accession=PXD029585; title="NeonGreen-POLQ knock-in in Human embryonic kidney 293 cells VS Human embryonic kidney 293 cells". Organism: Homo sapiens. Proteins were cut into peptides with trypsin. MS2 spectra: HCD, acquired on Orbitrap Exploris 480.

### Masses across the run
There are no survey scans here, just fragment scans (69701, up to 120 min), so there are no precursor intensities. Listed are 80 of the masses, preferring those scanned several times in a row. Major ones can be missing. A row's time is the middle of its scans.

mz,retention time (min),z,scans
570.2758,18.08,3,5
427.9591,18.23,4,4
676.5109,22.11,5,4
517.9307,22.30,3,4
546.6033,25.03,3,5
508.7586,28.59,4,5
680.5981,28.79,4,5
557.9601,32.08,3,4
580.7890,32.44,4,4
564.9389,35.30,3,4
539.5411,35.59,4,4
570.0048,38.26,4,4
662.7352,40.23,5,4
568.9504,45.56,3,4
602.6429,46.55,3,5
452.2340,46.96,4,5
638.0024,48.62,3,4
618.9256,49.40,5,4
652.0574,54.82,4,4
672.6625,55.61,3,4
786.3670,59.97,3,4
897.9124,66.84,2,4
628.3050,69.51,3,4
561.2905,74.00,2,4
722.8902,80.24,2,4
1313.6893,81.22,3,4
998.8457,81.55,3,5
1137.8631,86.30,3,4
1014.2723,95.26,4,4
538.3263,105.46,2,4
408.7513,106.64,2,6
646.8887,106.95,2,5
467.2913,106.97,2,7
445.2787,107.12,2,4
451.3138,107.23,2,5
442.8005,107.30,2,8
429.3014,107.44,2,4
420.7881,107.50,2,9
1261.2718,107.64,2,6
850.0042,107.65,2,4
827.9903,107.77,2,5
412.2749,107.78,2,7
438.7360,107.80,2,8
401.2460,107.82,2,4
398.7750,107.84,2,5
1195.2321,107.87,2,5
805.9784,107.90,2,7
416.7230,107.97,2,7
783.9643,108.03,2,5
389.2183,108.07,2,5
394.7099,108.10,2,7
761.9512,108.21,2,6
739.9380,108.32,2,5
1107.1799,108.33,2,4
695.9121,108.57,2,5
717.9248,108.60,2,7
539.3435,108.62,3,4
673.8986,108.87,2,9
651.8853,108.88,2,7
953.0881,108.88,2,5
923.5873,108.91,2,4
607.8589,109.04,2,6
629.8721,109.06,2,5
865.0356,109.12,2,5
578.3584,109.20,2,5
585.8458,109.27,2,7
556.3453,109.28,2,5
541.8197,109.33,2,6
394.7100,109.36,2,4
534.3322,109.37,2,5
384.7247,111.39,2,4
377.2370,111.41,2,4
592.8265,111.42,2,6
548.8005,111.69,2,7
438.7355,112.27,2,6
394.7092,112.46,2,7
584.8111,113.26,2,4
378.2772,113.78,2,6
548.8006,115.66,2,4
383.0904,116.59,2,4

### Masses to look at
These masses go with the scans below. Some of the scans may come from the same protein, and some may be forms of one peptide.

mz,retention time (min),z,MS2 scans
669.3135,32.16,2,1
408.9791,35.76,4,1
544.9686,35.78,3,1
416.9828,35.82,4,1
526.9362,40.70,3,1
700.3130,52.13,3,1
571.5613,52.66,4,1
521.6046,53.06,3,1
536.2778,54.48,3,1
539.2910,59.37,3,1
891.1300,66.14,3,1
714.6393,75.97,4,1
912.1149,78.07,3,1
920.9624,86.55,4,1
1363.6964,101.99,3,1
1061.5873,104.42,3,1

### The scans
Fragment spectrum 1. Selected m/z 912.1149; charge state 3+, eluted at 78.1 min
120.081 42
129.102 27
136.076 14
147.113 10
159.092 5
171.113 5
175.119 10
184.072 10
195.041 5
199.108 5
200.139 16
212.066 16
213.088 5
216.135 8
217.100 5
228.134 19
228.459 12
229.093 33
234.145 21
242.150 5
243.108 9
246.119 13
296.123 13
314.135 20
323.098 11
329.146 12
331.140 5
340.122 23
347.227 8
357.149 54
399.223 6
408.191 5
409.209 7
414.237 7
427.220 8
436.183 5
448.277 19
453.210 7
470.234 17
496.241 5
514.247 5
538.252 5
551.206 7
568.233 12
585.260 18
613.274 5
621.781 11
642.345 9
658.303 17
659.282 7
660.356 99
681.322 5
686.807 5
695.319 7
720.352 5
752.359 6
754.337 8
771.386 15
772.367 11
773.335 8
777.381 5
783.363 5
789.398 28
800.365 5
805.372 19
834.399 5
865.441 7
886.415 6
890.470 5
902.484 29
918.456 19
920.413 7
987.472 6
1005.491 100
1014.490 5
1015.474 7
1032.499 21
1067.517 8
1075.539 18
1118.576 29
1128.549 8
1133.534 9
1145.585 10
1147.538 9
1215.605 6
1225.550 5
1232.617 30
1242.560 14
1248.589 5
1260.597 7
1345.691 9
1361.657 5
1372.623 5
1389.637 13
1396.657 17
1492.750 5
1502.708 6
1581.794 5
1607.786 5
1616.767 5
Explained peaks:
ion	m/z
y(9)	1005.491
y(6)	660.356
b(3)	357.149
F immonium	120.081
b(2)	229.093
y(11)	1232.617
y(8)	902.484
y(10)	1118.576
y(7)	789.398
y(1)-H2O	129.102
b(3)-NH3	340.122
y(2)	234.145
internal-DPT	314.135
internal-LN	228.134
y(4)	448.277
y(19)^2	1075.539
b(5)	585.260
b(4)	470.234
internal-PTSKED	658.303
internal-LN-CO	200.139
b(2)-NH3	212.066
y(7)-H2O	771.386
b(11)	1242.560
b(12)	1389.637
internal-DPT-H2O	296.123
b(5)-NH3	568.233
y(7)-NH3	772.367
b(11)^2	621.781
y(1)	147.113
y(6)-H2O	642.345
internal-NQ	243.108
y(12)	1345.691
y(3)	347.227
internal-LDPT	427.220
y(2)-H2O	216.135
b(12)^2	695.319
internal-PTSK	414.237
b(4)-NH3	453.210
y(9)-H2O	987.472
b(13)	1502.708
y(11)-NH3	1215.605
internal-PT-CO	171.113
y(14)	1607.786
internal-DP	213.088
internal-PT	199.108
internal-PDTIS	514.247
b(14)-NH3^2	800.365
b(14)	1616.767
b(12)-NH3^2	686.807
internal-IC	217.100
internal-QL	242.150
b(11)-NH3^2	613.274
b(7)	783.363
Candidate sequences:
1. NNQLDPTSKEDFLNICIEPDTISK (very strong, 99%)

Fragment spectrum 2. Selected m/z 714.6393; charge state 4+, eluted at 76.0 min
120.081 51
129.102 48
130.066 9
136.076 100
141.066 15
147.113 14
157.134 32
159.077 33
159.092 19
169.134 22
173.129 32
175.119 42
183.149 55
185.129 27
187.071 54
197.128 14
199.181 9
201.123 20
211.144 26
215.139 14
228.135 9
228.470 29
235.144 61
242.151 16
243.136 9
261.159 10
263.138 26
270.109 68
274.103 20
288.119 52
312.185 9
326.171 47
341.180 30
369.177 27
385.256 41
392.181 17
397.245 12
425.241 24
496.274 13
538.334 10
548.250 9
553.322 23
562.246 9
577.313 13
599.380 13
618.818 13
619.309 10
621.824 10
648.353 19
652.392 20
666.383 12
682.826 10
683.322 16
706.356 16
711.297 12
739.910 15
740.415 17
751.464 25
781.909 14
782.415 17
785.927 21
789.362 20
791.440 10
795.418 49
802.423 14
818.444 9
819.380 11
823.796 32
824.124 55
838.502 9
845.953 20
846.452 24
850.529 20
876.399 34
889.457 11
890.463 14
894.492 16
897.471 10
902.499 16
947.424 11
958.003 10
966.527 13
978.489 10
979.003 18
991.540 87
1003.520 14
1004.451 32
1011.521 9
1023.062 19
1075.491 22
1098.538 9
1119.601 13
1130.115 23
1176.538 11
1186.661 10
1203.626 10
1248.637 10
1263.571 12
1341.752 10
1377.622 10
Explained peaks:
ion	m/z
y(9)	991.540
b(3)-H2O	270.109
y(22)^3 13C	824.124
b(2)	187.071
b(3)	288.119
F immonium	120.081
y(7)	795.418
internal-PLD	326.171
y(1)	175.119
a(2)	159.077
y(22)^3	823.796
b(4)-H2O	369.177
internal-VPLD	425.241
y(15)^2 13C	846.452
y(20)^2	1130.115
y(15)^2	845.953
y(18)^2	1023.062
y(6)	648.353
b(14)^2	740.415
y(14)^2 13C	782.415
y(8)	894.492
y(16)^2	902.499
y(14)^2	781.909
y(5)	577.313
y(17)^2	966.527
y(10)	1119.601
y(9)^2	496.274
internal-PLDVLQ	666.383
y(17)-NH3^2	958.003
y(21)^2	1186.661
y(21)^3	791.440
y(11)	1248.637
Candidate sequences:
1. GETVPLDVLQIKGEKEQPVFAMTGLR (very strong, 99%)
Probably co-isolated: YVELFLNSTAGASGGAYEHR/3 at m/z 714.68, with b(2) 263.138, b(3) 392.181, y(7) 789.362, y(8) 876.399, y(10) 1004.451, y(11) 1075.491, y(12) 1176.538, y(13) 1263.571, y(14) 1377.622

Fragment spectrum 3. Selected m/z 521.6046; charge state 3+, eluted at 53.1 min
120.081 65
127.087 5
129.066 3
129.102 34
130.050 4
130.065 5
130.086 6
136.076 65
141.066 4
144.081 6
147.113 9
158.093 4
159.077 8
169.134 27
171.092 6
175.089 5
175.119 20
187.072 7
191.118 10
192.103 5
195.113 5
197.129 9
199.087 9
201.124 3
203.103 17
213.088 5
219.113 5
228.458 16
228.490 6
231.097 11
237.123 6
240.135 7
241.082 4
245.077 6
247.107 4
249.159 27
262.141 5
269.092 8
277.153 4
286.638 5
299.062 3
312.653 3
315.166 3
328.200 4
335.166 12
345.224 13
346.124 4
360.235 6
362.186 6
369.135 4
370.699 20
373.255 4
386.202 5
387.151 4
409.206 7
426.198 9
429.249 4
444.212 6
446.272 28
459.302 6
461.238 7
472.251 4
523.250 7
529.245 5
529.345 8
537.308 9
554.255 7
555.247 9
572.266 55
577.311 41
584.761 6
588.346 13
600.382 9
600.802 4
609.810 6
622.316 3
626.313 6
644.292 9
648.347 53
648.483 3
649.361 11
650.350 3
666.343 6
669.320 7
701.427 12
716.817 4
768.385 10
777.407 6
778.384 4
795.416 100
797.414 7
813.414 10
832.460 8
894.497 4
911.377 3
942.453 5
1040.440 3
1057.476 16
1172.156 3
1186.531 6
Against scan 2, the neutral mass is about 1292.74 Da lighter. Shared peaks include that scan's b(2), y(1), y(5), y(6), y(7) and y(8).
Explained peaks:
ion	m/z
y(7)	795.416
F immonium	120.081
b(5)	572.266
y(6)	648.347
y(5)	577.311
y(4)	446.272
internal-PV-CO	169.134
y(1)	175.119
y(3)	345.224
b(6)^2	335.166
b(7)	768.385
internal-FA-CO	191.118
b(5)-NH3	555.247
b(4)-H2O	426.198
internal-PV	197.129
a(2)	159.077
b(6)	669.320
b(5)-H2O	554.255
b(2)	187.072
y(7)-H2O	777.407
b(4)	444.212
b(5)^2	286.638
internal-FA	219.113
internal-KEQ	386.202
y(1)-NH3	158.093
y(3)-NH3	328.200
y(4)-NH3	429.249
y(8)	894.497
y(7)-NH3	778.384
internal-QPVF	472.251
b(3)	315.166
Candidate sequences:
1. GEKEQPVFAMTGLR (very strong, 99%)
Probably co-isolated: LYTEDEFEKFDK/3 at m/z 521.91, with y(1) 147.113, y(2) 262.141, b(2) 277.153, y(3) 409.206, y(5) 666.343, y(6) 813.414, y(7) 942.453, y(8) 1057.476, y(9) 1186.531

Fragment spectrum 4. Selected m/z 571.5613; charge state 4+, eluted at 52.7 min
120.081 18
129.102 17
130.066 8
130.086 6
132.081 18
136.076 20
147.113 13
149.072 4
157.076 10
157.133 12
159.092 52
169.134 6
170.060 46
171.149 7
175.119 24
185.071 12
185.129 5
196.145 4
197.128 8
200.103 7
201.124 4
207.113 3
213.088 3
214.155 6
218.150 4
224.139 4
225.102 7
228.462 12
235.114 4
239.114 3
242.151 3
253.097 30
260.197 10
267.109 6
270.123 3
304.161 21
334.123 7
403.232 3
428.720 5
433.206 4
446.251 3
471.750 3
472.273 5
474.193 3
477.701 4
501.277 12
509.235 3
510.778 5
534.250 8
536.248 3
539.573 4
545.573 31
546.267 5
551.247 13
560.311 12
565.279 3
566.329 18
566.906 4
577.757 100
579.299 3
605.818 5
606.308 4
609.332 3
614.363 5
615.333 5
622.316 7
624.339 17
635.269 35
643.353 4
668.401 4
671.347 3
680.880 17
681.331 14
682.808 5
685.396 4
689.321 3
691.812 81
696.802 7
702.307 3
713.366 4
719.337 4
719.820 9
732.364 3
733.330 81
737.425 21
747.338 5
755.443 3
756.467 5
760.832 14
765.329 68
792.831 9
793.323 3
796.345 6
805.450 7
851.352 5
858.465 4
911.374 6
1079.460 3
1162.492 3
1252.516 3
Explained peaks:
ion	m/z
y(1)-H2O	129.102
y(1)	147.113
y(2)	260.197
b(5)	622.316
y(7)	805.450
y(1)-NH3	130.086
b(2)	267.109
b(11)-H2O^2	605.818
b(7)^2	428.720
y(4)	472.273
y(7)^2	403.232
a(2)	239.114
y(5)	609.332
b(10)^2	579.299
b(4)	509.235
Candidate sequences:
1. HELELPHLTSALHPVHPDIK (strong, 90%)

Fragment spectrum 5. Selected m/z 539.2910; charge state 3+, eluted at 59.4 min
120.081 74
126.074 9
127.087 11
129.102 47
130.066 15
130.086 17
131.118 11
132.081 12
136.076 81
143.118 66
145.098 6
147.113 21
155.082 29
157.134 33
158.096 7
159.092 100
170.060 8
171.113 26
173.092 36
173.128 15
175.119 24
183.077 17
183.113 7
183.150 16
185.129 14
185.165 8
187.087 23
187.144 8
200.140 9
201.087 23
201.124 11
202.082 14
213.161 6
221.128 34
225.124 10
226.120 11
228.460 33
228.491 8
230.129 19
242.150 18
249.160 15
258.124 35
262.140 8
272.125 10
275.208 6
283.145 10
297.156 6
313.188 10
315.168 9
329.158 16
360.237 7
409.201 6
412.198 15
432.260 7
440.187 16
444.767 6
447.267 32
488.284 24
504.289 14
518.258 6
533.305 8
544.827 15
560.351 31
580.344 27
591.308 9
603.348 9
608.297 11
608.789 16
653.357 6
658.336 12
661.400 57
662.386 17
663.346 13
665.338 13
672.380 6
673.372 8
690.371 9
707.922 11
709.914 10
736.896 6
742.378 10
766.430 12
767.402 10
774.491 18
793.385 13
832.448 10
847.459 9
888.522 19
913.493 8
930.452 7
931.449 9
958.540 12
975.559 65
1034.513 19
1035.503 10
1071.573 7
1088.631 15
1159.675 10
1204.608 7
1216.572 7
Explained peaks:
ion	m/z
W immonium	159.092
a(2)	143.118
y(1)-H2O	129.102
b(2)	171.113
y(1)	147.113
y(8)	1034.513
y(1)-NH3	130.086
y(6)	832.448
y(10)	1204.608
y(7)-NH3	930.452
y(2)	275.208
Candidate sequences:
1. AVLQAVSDGQWWKK (strong, 90%)

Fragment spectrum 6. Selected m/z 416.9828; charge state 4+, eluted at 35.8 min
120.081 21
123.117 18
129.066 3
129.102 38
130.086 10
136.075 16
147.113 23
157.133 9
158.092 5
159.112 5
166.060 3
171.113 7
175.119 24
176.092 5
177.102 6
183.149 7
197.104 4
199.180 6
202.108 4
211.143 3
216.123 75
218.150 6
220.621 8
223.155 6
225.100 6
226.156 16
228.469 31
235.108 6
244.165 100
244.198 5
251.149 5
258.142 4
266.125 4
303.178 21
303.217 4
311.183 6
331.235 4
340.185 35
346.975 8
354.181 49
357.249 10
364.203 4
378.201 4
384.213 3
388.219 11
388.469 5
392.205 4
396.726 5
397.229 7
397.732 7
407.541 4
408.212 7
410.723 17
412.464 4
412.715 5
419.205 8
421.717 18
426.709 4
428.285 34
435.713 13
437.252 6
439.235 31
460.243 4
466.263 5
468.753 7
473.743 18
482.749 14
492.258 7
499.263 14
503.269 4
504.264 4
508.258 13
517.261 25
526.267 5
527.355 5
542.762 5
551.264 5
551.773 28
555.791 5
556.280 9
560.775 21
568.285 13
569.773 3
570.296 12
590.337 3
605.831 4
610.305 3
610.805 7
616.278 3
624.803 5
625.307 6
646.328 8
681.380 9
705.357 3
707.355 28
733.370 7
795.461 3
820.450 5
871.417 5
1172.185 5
Explained peaks:
ion	m/z
y(2)	244.165
b(7)^2	354.181
a(2)	129.102
y(4)	428.285
b(9)^2	439.235
b(7)	707.355
b(11)-H2O^2	517.261
y(1)	147.113
b(12)-H2O^2	560.775
b(10)-H2O^2	473.743
b(8)^2	410.723
y(2)-H2O	226.156
b(10)^2	482.749
b(5)	499.263
b(6)	570.296
y(3)	357.249
y(1)-NH3	130.086
b(14)-NH3^2	646.328
internal-LP-CO	183.149
b(13)-NH3^2	610.805
internal-LG	171.113
internal-HL-CO	223.155
b(8)	820.450
y(5)	527.355
b(11)^2	526.267
internal-HL	251.149
internal-LGS	258.142
b(12)^2	569.773
internal-LP	211.143
b(13)-H2O^2	610.305
Candidate sequences:
1. VGRADAHLGSSSVALPK (very strong, 99%)

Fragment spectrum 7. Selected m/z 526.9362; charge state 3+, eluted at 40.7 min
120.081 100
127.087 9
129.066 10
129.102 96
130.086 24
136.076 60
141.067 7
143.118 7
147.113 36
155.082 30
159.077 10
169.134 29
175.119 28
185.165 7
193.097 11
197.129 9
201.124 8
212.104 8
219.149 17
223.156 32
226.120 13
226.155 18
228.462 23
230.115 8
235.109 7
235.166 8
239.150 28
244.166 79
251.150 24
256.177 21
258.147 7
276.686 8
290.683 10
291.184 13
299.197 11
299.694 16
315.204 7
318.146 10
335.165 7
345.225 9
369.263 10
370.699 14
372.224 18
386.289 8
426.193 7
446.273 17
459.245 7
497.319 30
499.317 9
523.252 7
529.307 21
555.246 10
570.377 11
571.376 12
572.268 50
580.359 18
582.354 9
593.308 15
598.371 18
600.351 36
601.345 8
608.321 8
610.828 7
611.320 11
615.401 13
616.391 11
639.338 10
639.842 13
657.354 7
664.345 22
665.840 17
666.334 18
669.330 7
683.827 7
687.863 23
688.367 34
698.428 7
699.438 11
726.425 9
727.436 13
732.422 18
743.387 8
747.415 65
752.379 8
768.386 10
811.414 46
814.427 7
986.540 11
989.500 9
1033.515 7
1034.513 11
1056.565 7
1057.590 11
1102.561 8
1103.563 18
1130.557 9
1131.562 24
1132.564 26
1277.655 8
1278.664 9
Against scan 3, this peptide measures about 15.99 Da heavier. Recurring here: scan 3's b(5), b(6)^2, b(7), y(1), y(3) and y(4). Shifted by that mass: scan 3's y(5) to 593.308, y(6) to 664.345, y(7) to 811.414.
Explained peaks:
ion	m/z
F immonium	120.081
y(7)-CH4SO	747.415
b(5)	572.268
y(7)	811.414
y(6)-CH4SO	600.351
y(12)-H2O^2 13C	688.367
y(1)	175.119
y(12)-H2O^2	687.863
y(6)	664.345
y(5)-CH4SO	529.307
y(4)	446.273
y(5)	593.308
b(7)	768.386
b(5)-NH3	555.246
a(2)	159.077
y(3)	345.225
y(13)-H2O^2	752.379
b(6)^2	335.165
Candidate sequences:
1. GEKEQPVFAM[Oxidation]TGLR (very strong, 99%)
Probably co-isolated: VRIQTQPGYANTLRDAAPK/4 at m/z 525.54, with y(1) 147.113, y(2) 244.166, b(2) 256.177, y(3) 315.204, b(3) 369.263, b(4) 497.319, b(5) 598.371, b(6) 726.425

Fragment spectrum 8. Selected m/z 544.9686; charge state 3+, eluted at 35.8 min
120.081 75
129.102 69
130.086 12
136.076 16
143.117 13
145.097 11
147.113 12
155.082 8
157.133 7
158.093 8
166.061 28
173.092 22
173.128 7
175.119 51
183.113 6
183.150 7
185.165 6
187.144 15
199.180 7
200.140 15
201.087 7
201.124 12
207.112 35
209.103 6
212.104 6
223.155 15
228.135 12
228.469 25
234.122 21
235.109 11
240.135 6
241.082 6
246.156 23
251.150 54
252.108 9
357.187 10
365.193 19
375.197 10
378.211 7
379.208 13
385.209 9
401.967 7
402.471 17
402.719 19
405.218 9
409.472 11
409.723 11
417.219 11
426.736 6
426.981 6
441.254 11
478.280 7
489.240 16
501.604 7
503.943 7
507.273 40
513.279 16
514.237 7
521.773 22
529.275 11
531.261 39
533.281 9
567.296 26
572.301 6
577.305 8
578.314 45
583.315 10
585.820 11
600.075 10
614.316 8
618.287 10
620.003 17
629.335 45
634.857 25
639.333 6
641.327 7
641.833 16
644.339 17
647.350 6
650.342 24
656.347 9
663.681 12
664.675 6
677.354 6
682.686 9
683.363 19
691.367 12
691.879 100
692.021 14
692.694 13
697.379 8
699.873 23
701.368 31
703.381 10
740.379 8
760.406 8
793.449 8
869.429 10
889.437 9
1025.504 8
Explained peaks:
ion	m/z
y(14)^2	691.879
b(2)	251.150
y(1)	175.119
y(12)^2	578.314
y(15)^3	507.273
y(13)^2	634.857
y(11)^2	521.773
b(3)	365.193
y(14)-NH3^2	683.363
a(2)	223.155
y(8)^2	379.208
b(12)-H2O^2	585.820
y(9)-NH3	869.429
y(11)-NH3	1025.504
y(1)-NH3	158.093
y(8)-NH3	740.379
y(15)^2	760.406
b(4)	478.280
y(7)-NH3	639.333
internal-GGP	212.104
Candidate sequences:
1. LHNILGVETGGPGGRR (very strong, 99%)

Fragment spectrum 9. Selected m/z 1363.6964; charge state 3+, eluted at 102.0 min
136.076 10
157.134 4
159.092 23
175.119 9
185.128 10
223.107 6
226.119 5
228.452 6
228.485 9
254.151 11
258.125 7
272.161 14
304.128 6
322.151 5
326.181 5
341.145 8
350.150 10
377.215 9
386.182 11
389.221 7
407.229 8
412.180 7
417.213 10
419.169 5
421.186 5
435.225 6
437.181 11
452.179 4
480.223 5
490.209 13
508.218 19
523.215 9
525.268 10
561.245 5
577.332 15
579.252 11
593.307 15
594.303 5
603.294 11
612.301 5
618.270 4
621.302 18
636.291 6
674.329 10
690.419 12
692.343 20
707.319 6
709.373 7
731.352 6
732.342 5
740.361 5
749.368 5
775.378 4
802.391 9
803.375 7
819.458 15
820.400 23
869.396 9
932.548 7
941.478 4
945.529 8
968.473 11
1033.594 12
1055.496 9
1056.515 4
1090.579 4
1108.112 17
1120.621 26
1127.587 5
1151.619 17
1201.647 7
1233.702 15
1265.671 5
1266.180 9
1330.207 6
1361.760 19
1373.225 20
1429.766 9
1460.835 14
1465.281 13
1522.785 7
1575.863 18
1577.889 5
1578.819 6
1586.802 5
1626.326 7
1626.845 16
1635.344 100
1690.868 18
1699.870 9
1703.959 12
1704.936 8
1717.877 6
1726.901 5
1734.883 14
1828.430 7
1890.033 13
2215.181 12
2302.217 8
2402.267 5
Explained peaks:
ion	m/z
y(29)^2	1635.344
y(10)	1120.621
W immonium	159.092
b(7)	820.400
b(6)	692.343
y(24)^2	1373.225
y(12)	1361.760
internal-ASYW	508.218
y(30)-NH3^2	1690.868
b(5)	621.302
y(14)	1575.863
y(20)^2	1151.619
y(19)^2	1108.112
b(29)-H2O^2	1626.845
y(5)	577.332
y(7)	819.458
y(11)	1233.702
a(5)	593.307
b(3)	272.161
y(31)^2	1734.883
y(13)	1460.835
y(16)	1890.033
y(26)^2	1465.281
y(6)	690.419
y(19)	2215.181
y(9)	1033.594
y(15)	1703.959
internal-WAQ	386.182
internal-SYW	437.181
b(3)-H2O	254.151
b(5)-H2O	603.294
b(4)-H2O	417.213
b(2)	185.128
internal-YW	350.150
internal-PQDAL	525.268
Y immonium	136.076
b(6)-H2O	674.329
y(3)	377.215
b(7)-H2O	802.391
y(22)^2 13C	1266.180
y(25)^2	1429.766
y(1)	175.119
internal-PQD	341.145
a(4)	407.229
y(20)	2302.217
y(16)^2	945.529
internal-WA	258.125
y(8)	932.548
b(7)-NH3	803.375
internal-PQDA	412.180
y(29)-H2O^2	1626.326
y(27)^2	1522.785
b(4)	435.225
internal-PQDALS	612.301
internal-SYW-H2O	419.169
internal-YWA	421.186
internal-QP	226.119
y(28)^2	1586.802
y(22)^2	1265.671
a(2)	157.134
Candidate sequences:
1. LASYWAQPQDALSQEVSPEVWKDVQLSTIELSITTR (very strong, 99%)

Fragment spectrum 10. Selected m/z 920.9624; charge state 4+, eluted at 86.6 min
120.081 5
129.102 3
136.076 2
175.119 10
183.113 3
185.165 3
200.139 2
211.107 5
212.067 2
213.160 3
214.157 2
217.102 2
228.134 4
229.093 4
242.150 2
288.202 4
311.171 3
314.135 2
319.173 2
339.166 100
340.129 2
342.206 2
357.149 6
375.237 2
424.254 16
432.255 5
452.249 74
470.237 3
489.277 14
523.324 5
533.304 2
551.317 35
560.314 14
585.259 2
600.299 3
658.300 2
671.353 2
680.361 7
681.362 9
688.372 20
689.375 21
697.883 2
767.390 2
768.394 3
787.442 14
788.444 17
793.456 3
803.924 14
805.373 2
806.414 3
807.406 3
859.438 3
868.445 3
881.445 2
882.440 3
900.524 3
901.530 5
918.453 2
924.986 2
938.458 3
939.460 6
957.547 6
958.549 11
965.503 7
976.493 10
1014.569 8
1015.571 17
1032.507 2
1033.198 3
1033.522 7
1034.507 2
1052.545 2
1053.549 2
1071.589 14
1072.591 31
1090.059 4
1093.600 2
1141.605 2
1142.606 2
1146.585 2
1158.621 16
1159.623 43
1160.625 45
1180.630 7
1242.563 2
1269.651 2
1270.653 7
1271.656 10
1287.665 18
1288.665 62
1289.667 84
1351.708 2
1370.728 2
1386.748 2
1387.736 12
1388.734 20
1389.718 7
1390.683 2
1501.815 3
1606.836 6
Against scan 1, this peptide measures about 946.50 Da heavier. The peaks in common include scan 1's b(2), b(3), b(4), b(5) and b(11). Moved by the same mass: scan 1's y(1) to 1093.600 (y(10) here), y(2) to 1180.630 (y(11) here), y(6) to 1606.836 (y(15) here).
Explained peaks:
ion	m/z
y(13)-NH3^2	689.375
y(15)^2	803.924
y(18)^2	976.493
y(1)	175.119
y(11)	1180.630
y(9)	965.503
y(15)	1606.836
b(3)	357.149
y(4)	432.255
F immonium	120.081
b(2)	229.093
y(20)^2	1090.059
y(16)-H2O^2	859.438
y(16)^2	868.445
b(4)	470.237
y(7)	793.456
b(3)-NH3	340.129
y(13)^2	697.883
y(10)	1093.600
y(5)	533.304
b(2)-NH3	212.067
b(5)	585.259
y(17)^2	924.986
y(3)	319.173
b(11)	1242.563
y(21)^2	1146.585
Candidate sequences:
1. NNQLDPTSKEDFLNICIEPDTISKGDFITIGSR (strong, 90%)

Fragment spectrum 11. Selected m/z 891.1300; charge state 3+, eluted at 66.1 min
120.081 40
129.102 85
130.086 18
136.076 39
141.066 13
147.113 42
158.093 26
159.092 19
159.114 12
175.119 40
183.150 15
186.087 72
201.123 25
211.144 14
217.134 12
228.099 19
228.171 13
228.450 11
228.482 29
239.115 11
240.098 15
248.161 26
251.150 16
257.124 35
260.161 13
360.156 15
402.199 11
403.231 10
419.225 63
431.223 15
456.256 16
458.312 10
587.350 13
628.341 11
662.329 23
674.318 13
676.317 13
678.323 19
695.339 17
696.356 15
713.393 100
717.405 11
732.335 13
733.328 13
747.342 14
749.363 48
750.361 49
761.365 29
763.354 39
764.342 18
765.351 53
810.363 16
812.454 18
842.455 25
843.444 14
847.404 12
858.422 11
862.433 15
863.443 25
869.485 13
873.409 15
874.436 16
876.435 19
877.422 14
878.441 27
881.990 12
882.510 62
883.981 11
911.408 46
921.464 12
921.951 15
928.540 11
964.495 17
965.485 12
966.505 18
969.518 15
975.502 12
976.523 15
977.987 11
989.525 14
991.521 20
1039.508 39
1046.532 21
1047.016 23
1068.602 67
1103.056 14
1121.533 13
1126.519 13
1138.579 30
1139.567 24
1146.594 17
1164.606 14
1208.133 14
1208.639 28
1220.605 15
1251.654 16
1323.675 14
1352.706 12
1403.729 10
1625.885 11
Explained peaks:
ion	m/z
y(1)-H2O	129.102
b(2)	186.087
y(8)	911.408
y(1)	147.113
Y immonium	136.076
y(9)	1039.508
b(3)	257.124
y(10)	1138.579
y(22)^2 13C	1208.639
a(2)	158.093
y(2)-NH3	201.123
y(19)^2	1046.532
y(6)-NH3	678.323
y(1)-NH3	130.086
y(6)	695.339
y(7)	810.363
y(11)	1251.654
b(3)-NH3	240.098
b(12)	1220.605
y(20)^2	1103.056
y(22)^2	1208.133
y(10)-NH3	1121.533
y(17)^2	921.464
y(12)	1352.706
b(3)-H2O	239.115
y(18)^2	977.987
b(7)	717.405
y(4)	403.231
Candidate sequences:
1. NAAPILHLSGMDVTIVKTDYEGQAK (very strong, 99%)
Probably co-isolated: RTGAIVDVPVGEELLGR/2 at m/z 891.00, with y(1) 175.119, y(4) 458.312, y(5) 587.350, b(7) 713.393, y(10) 1068.602

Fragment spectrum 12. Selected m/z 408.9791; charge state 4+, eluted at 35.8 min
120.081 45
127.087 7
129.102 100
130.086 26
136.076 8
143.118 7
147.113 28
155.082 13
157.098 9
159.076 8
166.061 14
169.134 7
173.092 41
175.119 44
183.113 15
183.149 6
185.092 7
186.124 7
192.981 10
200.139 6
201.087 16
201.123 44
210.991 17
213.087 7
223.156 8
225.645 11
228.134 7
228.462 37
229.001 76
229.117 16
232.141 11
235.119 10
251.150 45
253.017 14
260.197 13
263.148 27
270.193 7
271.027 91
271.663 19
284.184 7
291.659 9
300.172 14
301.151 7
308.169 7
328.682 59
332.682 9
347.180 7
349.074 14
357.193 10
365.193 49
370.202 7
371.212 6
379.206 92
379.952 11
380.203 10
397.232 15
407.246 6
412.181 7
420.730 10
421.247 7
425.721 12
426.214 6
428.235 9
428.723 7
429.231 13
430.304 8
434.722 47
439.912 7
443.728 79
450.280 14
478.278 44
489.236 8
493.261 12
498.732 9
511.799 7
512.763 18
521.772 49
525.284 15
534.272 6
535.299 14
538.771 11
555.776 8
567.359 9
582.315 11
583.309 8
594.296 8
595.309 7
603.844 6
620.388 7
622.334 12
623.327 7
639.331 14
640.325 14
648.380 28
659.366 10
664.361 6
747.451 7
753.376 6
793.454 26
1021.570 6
Same neutral mass as scan 8, in a different charge state and at about the same time. Shared peaks include scan 8's b(2), b(3), b(4), y(1), y(8)^2 and y(11)^2.
Explained peaks:
ion	m/z
internal-GV-CO	129.102
y(8)^2	379.206
y(9)^2	443.728
y(7)^2	328.682
b(3)	365.193
y(11)^2	521.772
y(9)-H2O^2	434.722
b(2)	251.150
b(4)	478.278
y(1)	175.119
internal-VE-CO	201.123
b(6)	648.380
y(5)-NH3^2	263.148
y(3)^3	130.086
y(5)^2	271.663
y(11)-H2O^2	512.763
internal-VE	229.117
y(5)-NH3	525.284
y(6)^2	300.172
a(4)	450.280
y(7)-NH3	639.331
internal-GP	155.082
y(10)^2	493.261
y(6)-NH3	582.315
internal-GV	157.098
y(6)-NH3^2	291.659
y(4)-NH3	428.235
internal-TG	159.076
a(2)	223.156
a(6)	620.388
b(13)^2	623.327
internal-NI	228.134
y(8)-H2O^2	370.202
b(7)	747.451
b(3)-H2O	347.180
internal-GP-CO	127.087
internal-NI-CO	200.139
y(3)-NH3	371.212
Candidate sequences:
1. LHNILGVETGGPGGRR (very strong, 99%)
Probably co-isolated: AEVEGKDLPEHAVLK/4 at m/z 409.47, with y(1) 147.113, b(2) 201.087, y(2) 260.197, y(4) 430.304, y(5) 567.359, y(7) 793.454, y(9) 1021.570

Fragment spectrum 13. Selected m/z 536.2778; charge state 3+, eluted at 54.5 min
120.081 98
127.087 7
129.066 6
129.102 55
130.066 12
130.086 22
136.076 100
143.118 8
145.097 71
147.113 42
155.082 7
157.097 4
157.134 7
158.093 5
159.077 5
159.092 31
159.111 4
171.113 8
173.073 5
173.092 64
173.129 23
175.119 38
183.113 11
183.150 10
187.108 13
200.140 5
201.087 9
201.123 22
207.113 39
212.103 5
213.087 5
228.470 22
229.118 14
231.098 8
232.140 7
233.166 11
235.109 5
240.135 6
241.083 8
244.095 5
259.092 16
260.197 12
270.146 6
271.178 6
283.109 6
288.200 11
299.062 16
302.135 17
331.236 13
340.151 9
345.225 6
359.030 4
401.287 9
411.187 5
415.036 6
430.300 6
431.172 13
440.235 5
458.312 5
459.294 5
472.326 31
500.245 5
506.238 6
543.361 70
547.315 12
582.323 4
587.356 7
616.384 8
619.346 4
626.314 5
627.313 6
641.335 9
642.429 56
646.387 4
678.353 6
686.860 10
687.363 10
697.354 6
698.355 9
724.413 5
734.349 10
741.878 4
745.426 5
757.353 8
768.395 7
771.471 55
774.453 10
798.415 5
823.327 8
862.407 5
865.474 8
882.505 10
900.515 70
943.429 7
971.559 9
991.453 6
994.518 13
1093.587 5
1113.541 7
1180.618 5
Explained peaks:
ion	m/z
Y immonium	136.076
y(1)-H2O	129.102
y(1)	147.113
a(2)	207.113
W immonium	159.092
y(1)-NH3	130.086
y(3)	331.236
y(2)	260.197
y(11)^2 13C	687.363
b(6)	734.349
y(11)^2	686.860
y(5)	616.384
y(12)^2	768.395
b(8)	991.453
y(11)-NH3^2	678.353
b(4)	506.238
y(4)	430.300
b(7)	862.407
y(6)	745.426
b(2)	235.109
internal-DRVE	500.245
Candidate sequences:
1. AYDRVEQEWVAIK (very strong, 99%)
Probably co-isolated: TAEEVAALIR/2 at m/z 536.80, with b(2) 173.092, y(1) 175.119, b(3) 302.135, y(3) 401.287, y(4) 472.326, y(5) 543.361, y(6) 642.429, y(7) 771.471, y(8) 900.515, y(9) 971.559

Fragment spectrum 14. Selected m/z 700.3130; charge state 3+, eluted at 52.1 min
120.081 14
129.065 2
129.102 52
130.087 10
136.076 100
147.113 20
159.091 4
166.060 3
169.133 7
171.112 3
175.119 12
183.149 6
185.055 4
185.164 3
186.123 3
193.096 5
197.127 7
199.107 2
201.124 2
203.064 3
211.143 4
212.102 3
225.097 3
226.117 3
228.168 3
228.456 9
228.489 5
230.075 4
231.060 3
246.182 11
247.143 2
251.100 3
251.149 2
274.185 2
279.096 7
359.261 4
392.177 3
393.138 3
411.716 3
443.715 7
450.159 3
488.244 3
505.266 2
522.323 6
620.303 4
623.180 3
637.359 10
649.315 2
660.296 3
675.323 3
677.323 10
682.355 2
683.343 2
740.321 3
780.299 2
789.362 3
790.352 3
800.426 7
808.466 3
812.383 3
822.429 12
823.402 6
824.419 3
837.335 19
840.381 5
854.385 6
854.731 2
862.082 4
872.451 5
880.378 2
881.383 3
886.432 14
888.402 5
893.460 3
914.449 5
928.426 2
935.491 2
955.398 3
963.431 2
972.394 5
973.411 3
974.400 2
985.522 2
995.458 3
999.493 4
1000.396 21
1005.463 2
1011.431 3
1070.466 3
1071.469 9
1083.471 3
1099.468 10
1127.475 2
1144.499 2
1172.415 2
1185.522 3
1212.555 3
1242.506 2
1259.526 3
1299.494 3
Explained peaks:
ion	m/z
Y immonium	136.076
y(1)-H2O	129.102
y(1)	147.113
y(2)	246.182
b(6)	677.323
y(5)	637.359
y(1)-NH3	130.087
y(6)	800.426
y(4)	522.323
b(7)	840.381
y(7)	914.449
b(2)-NH3	211.143
y(3)	359.261
b(5)	620.303
b(2)	228.168
internal-DYI	392.177
b(8)	955.398
a(7)	812.383
b(4)-NH3	488.244
y(10)	1259.526
b(11)	1299.494
internal-YNDG	450.159
internal-YND	393.138
b(6)-NH3	660.296
y(12)^2	740.321
y(9)-NH3	1127.475
y(10)-NH3	1242.506
y(9)	1144.499
b(4)	505.266
b(13)-H2O^2	780.299
Candidate sequences:
1. KVYNDGYDDDNYDYIVK (very strong, 99%)

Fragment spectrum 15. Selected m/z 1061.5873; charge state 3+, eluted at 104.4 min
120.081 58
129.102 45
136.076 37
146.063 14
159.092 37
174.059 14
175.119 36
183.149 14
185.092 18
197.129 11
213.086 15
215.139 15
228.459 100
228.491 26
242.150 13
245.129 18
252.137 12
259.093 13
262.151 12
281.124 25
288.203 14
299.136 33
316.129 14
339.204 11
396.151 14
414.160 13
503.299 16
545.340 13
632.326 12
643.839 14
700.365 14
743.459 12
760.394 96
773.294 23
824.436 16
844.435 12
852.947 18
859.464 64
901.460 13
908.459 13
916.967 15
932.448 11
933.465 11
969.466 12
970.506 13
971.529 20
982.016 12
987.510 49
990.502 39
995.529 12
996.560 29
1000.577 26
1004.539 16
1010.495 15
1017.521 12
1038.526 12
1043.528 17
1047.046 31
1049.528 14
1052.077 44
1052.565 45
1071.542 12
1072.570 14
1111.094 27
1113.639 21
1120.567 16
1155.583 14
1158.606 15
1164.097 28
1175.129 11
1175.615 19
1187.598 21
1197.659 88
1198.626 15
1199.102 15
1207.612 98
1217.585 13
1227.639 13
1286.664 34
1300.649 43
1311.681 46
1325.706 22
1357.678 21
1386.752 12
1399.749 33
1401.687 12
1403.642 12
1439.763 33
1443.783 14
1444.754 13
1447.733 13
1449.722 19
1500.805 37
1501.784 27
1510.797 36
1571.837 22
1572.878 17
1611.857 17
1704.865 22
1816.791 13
Explained peaks:
ion	m/z
y(15)	1500.805
y(1)	175.119
b(11)	1286.664
b(12)	1399.749
b(28)-NH3^2	1439.763
y(9)	1000.577
y(16)	1571.837
b(10)	1187.598
b(8)	971.529
y(2)	288.203
b(9)	1072.570
y(14)	1443.783
b(11)^2	643.839
y(5)	545.340
y(13)	1386.752
Candidate sequences:
1. KLLELMENTDVIIVAGGDGTLQEVVTGVLR (strong, 90%)

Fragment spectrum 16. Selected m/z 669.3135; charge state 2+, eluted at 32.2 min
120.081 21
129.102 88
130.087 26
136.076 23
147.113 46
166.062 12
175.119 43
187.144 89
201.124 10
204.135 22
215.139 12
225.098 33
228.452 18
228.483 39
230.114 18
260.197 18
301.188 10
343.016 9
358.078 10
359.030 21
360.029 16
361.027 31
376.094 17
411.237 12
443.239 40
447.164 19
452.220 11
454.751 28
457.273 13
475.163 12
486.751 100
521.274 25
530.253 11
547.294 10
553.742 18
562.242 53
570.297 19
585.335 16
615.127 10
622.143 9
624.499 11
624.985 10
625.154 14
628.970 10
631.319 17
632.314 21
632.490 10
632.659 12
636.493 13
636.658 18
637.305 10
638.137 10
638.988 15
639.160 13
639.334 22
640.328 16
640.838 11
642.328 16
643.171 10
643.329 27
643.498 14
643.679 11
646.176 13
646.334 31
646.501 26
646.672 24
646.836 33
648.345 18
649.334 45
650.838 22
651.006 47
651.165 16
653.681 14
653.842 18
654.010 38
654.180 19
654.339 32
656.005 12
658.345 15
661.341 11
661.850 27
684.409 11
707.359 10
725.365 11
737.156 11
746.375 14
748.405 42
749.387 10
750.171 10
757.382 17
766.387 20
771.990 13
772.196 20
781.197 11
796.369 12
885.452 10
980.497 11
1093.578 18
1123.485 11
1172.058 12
Explained peaks: no assignments
Candidate sequences: no confident match

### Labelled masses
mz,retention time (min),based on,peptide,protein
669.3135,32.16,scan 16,not assigned,-
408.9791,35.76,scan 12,LHNILGVETGGPGGRR,DYRK1A
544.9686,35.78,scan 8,LHNILGVETGGPGGRR,DYRK1A
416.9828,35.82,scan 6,VGRADAHLGSSSVALPK,TOR1AIP2
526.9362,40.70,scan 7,GEKEQPVFAM[Oxidation]TGLR,AGK
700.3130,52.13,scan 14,KVYNDGYDDDNYDYIVK,DYRK1A
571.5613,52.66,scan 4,HELELPHLTSALHPVHPDIK,PIAS1
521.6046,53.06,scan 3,GEKEQPVFAMTGLR,AGK
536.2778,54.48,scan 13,AYDRVEQEWVAIK,DYRK1A
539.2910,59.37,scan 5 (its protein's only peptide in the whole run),AVLQAVSDGQWWKK,NBAS (rests on one peptide)
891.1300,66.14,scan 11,NAAPILHLSGMDVTIVKTDYEGQAK,AGK
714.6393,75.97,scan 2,GETVPLDVLQIKGEKEQPVFAMTGLR,AGK
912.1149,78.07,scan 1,NNQLDPTSKEDFLNICIEPDTISK,AGK
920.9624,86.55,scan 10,NNQLDPTSKEDFLNICIEPDTISKGDFITIGSR,AGK
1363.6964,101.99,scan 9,LASYWAQPQDALSQEVSPEVWKDVQLSTIELSITTR,AGK
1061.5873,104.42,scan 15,KLLELMENTDVIIVAGGDGTLQEVVTGVLR,AGK

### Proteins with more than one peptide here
- Scans 1, 2, 3, 7, 9, 10, 11 and 15: 7 peptides of Acylglycerol kinase, mitochondrial (AGK, Q53H12). These scans cover residues 83-137, 185-210 and 283-351 of its 422 residues.
- Scans 8, 12, 13 and 14: 3 peptides of Dual specificity tyrosine-phosphorylation-regulated kinase 1A (DYRK1A, Q13627). These scans cover residues 134-150, 176-188 and 423-438 of its 763 residues.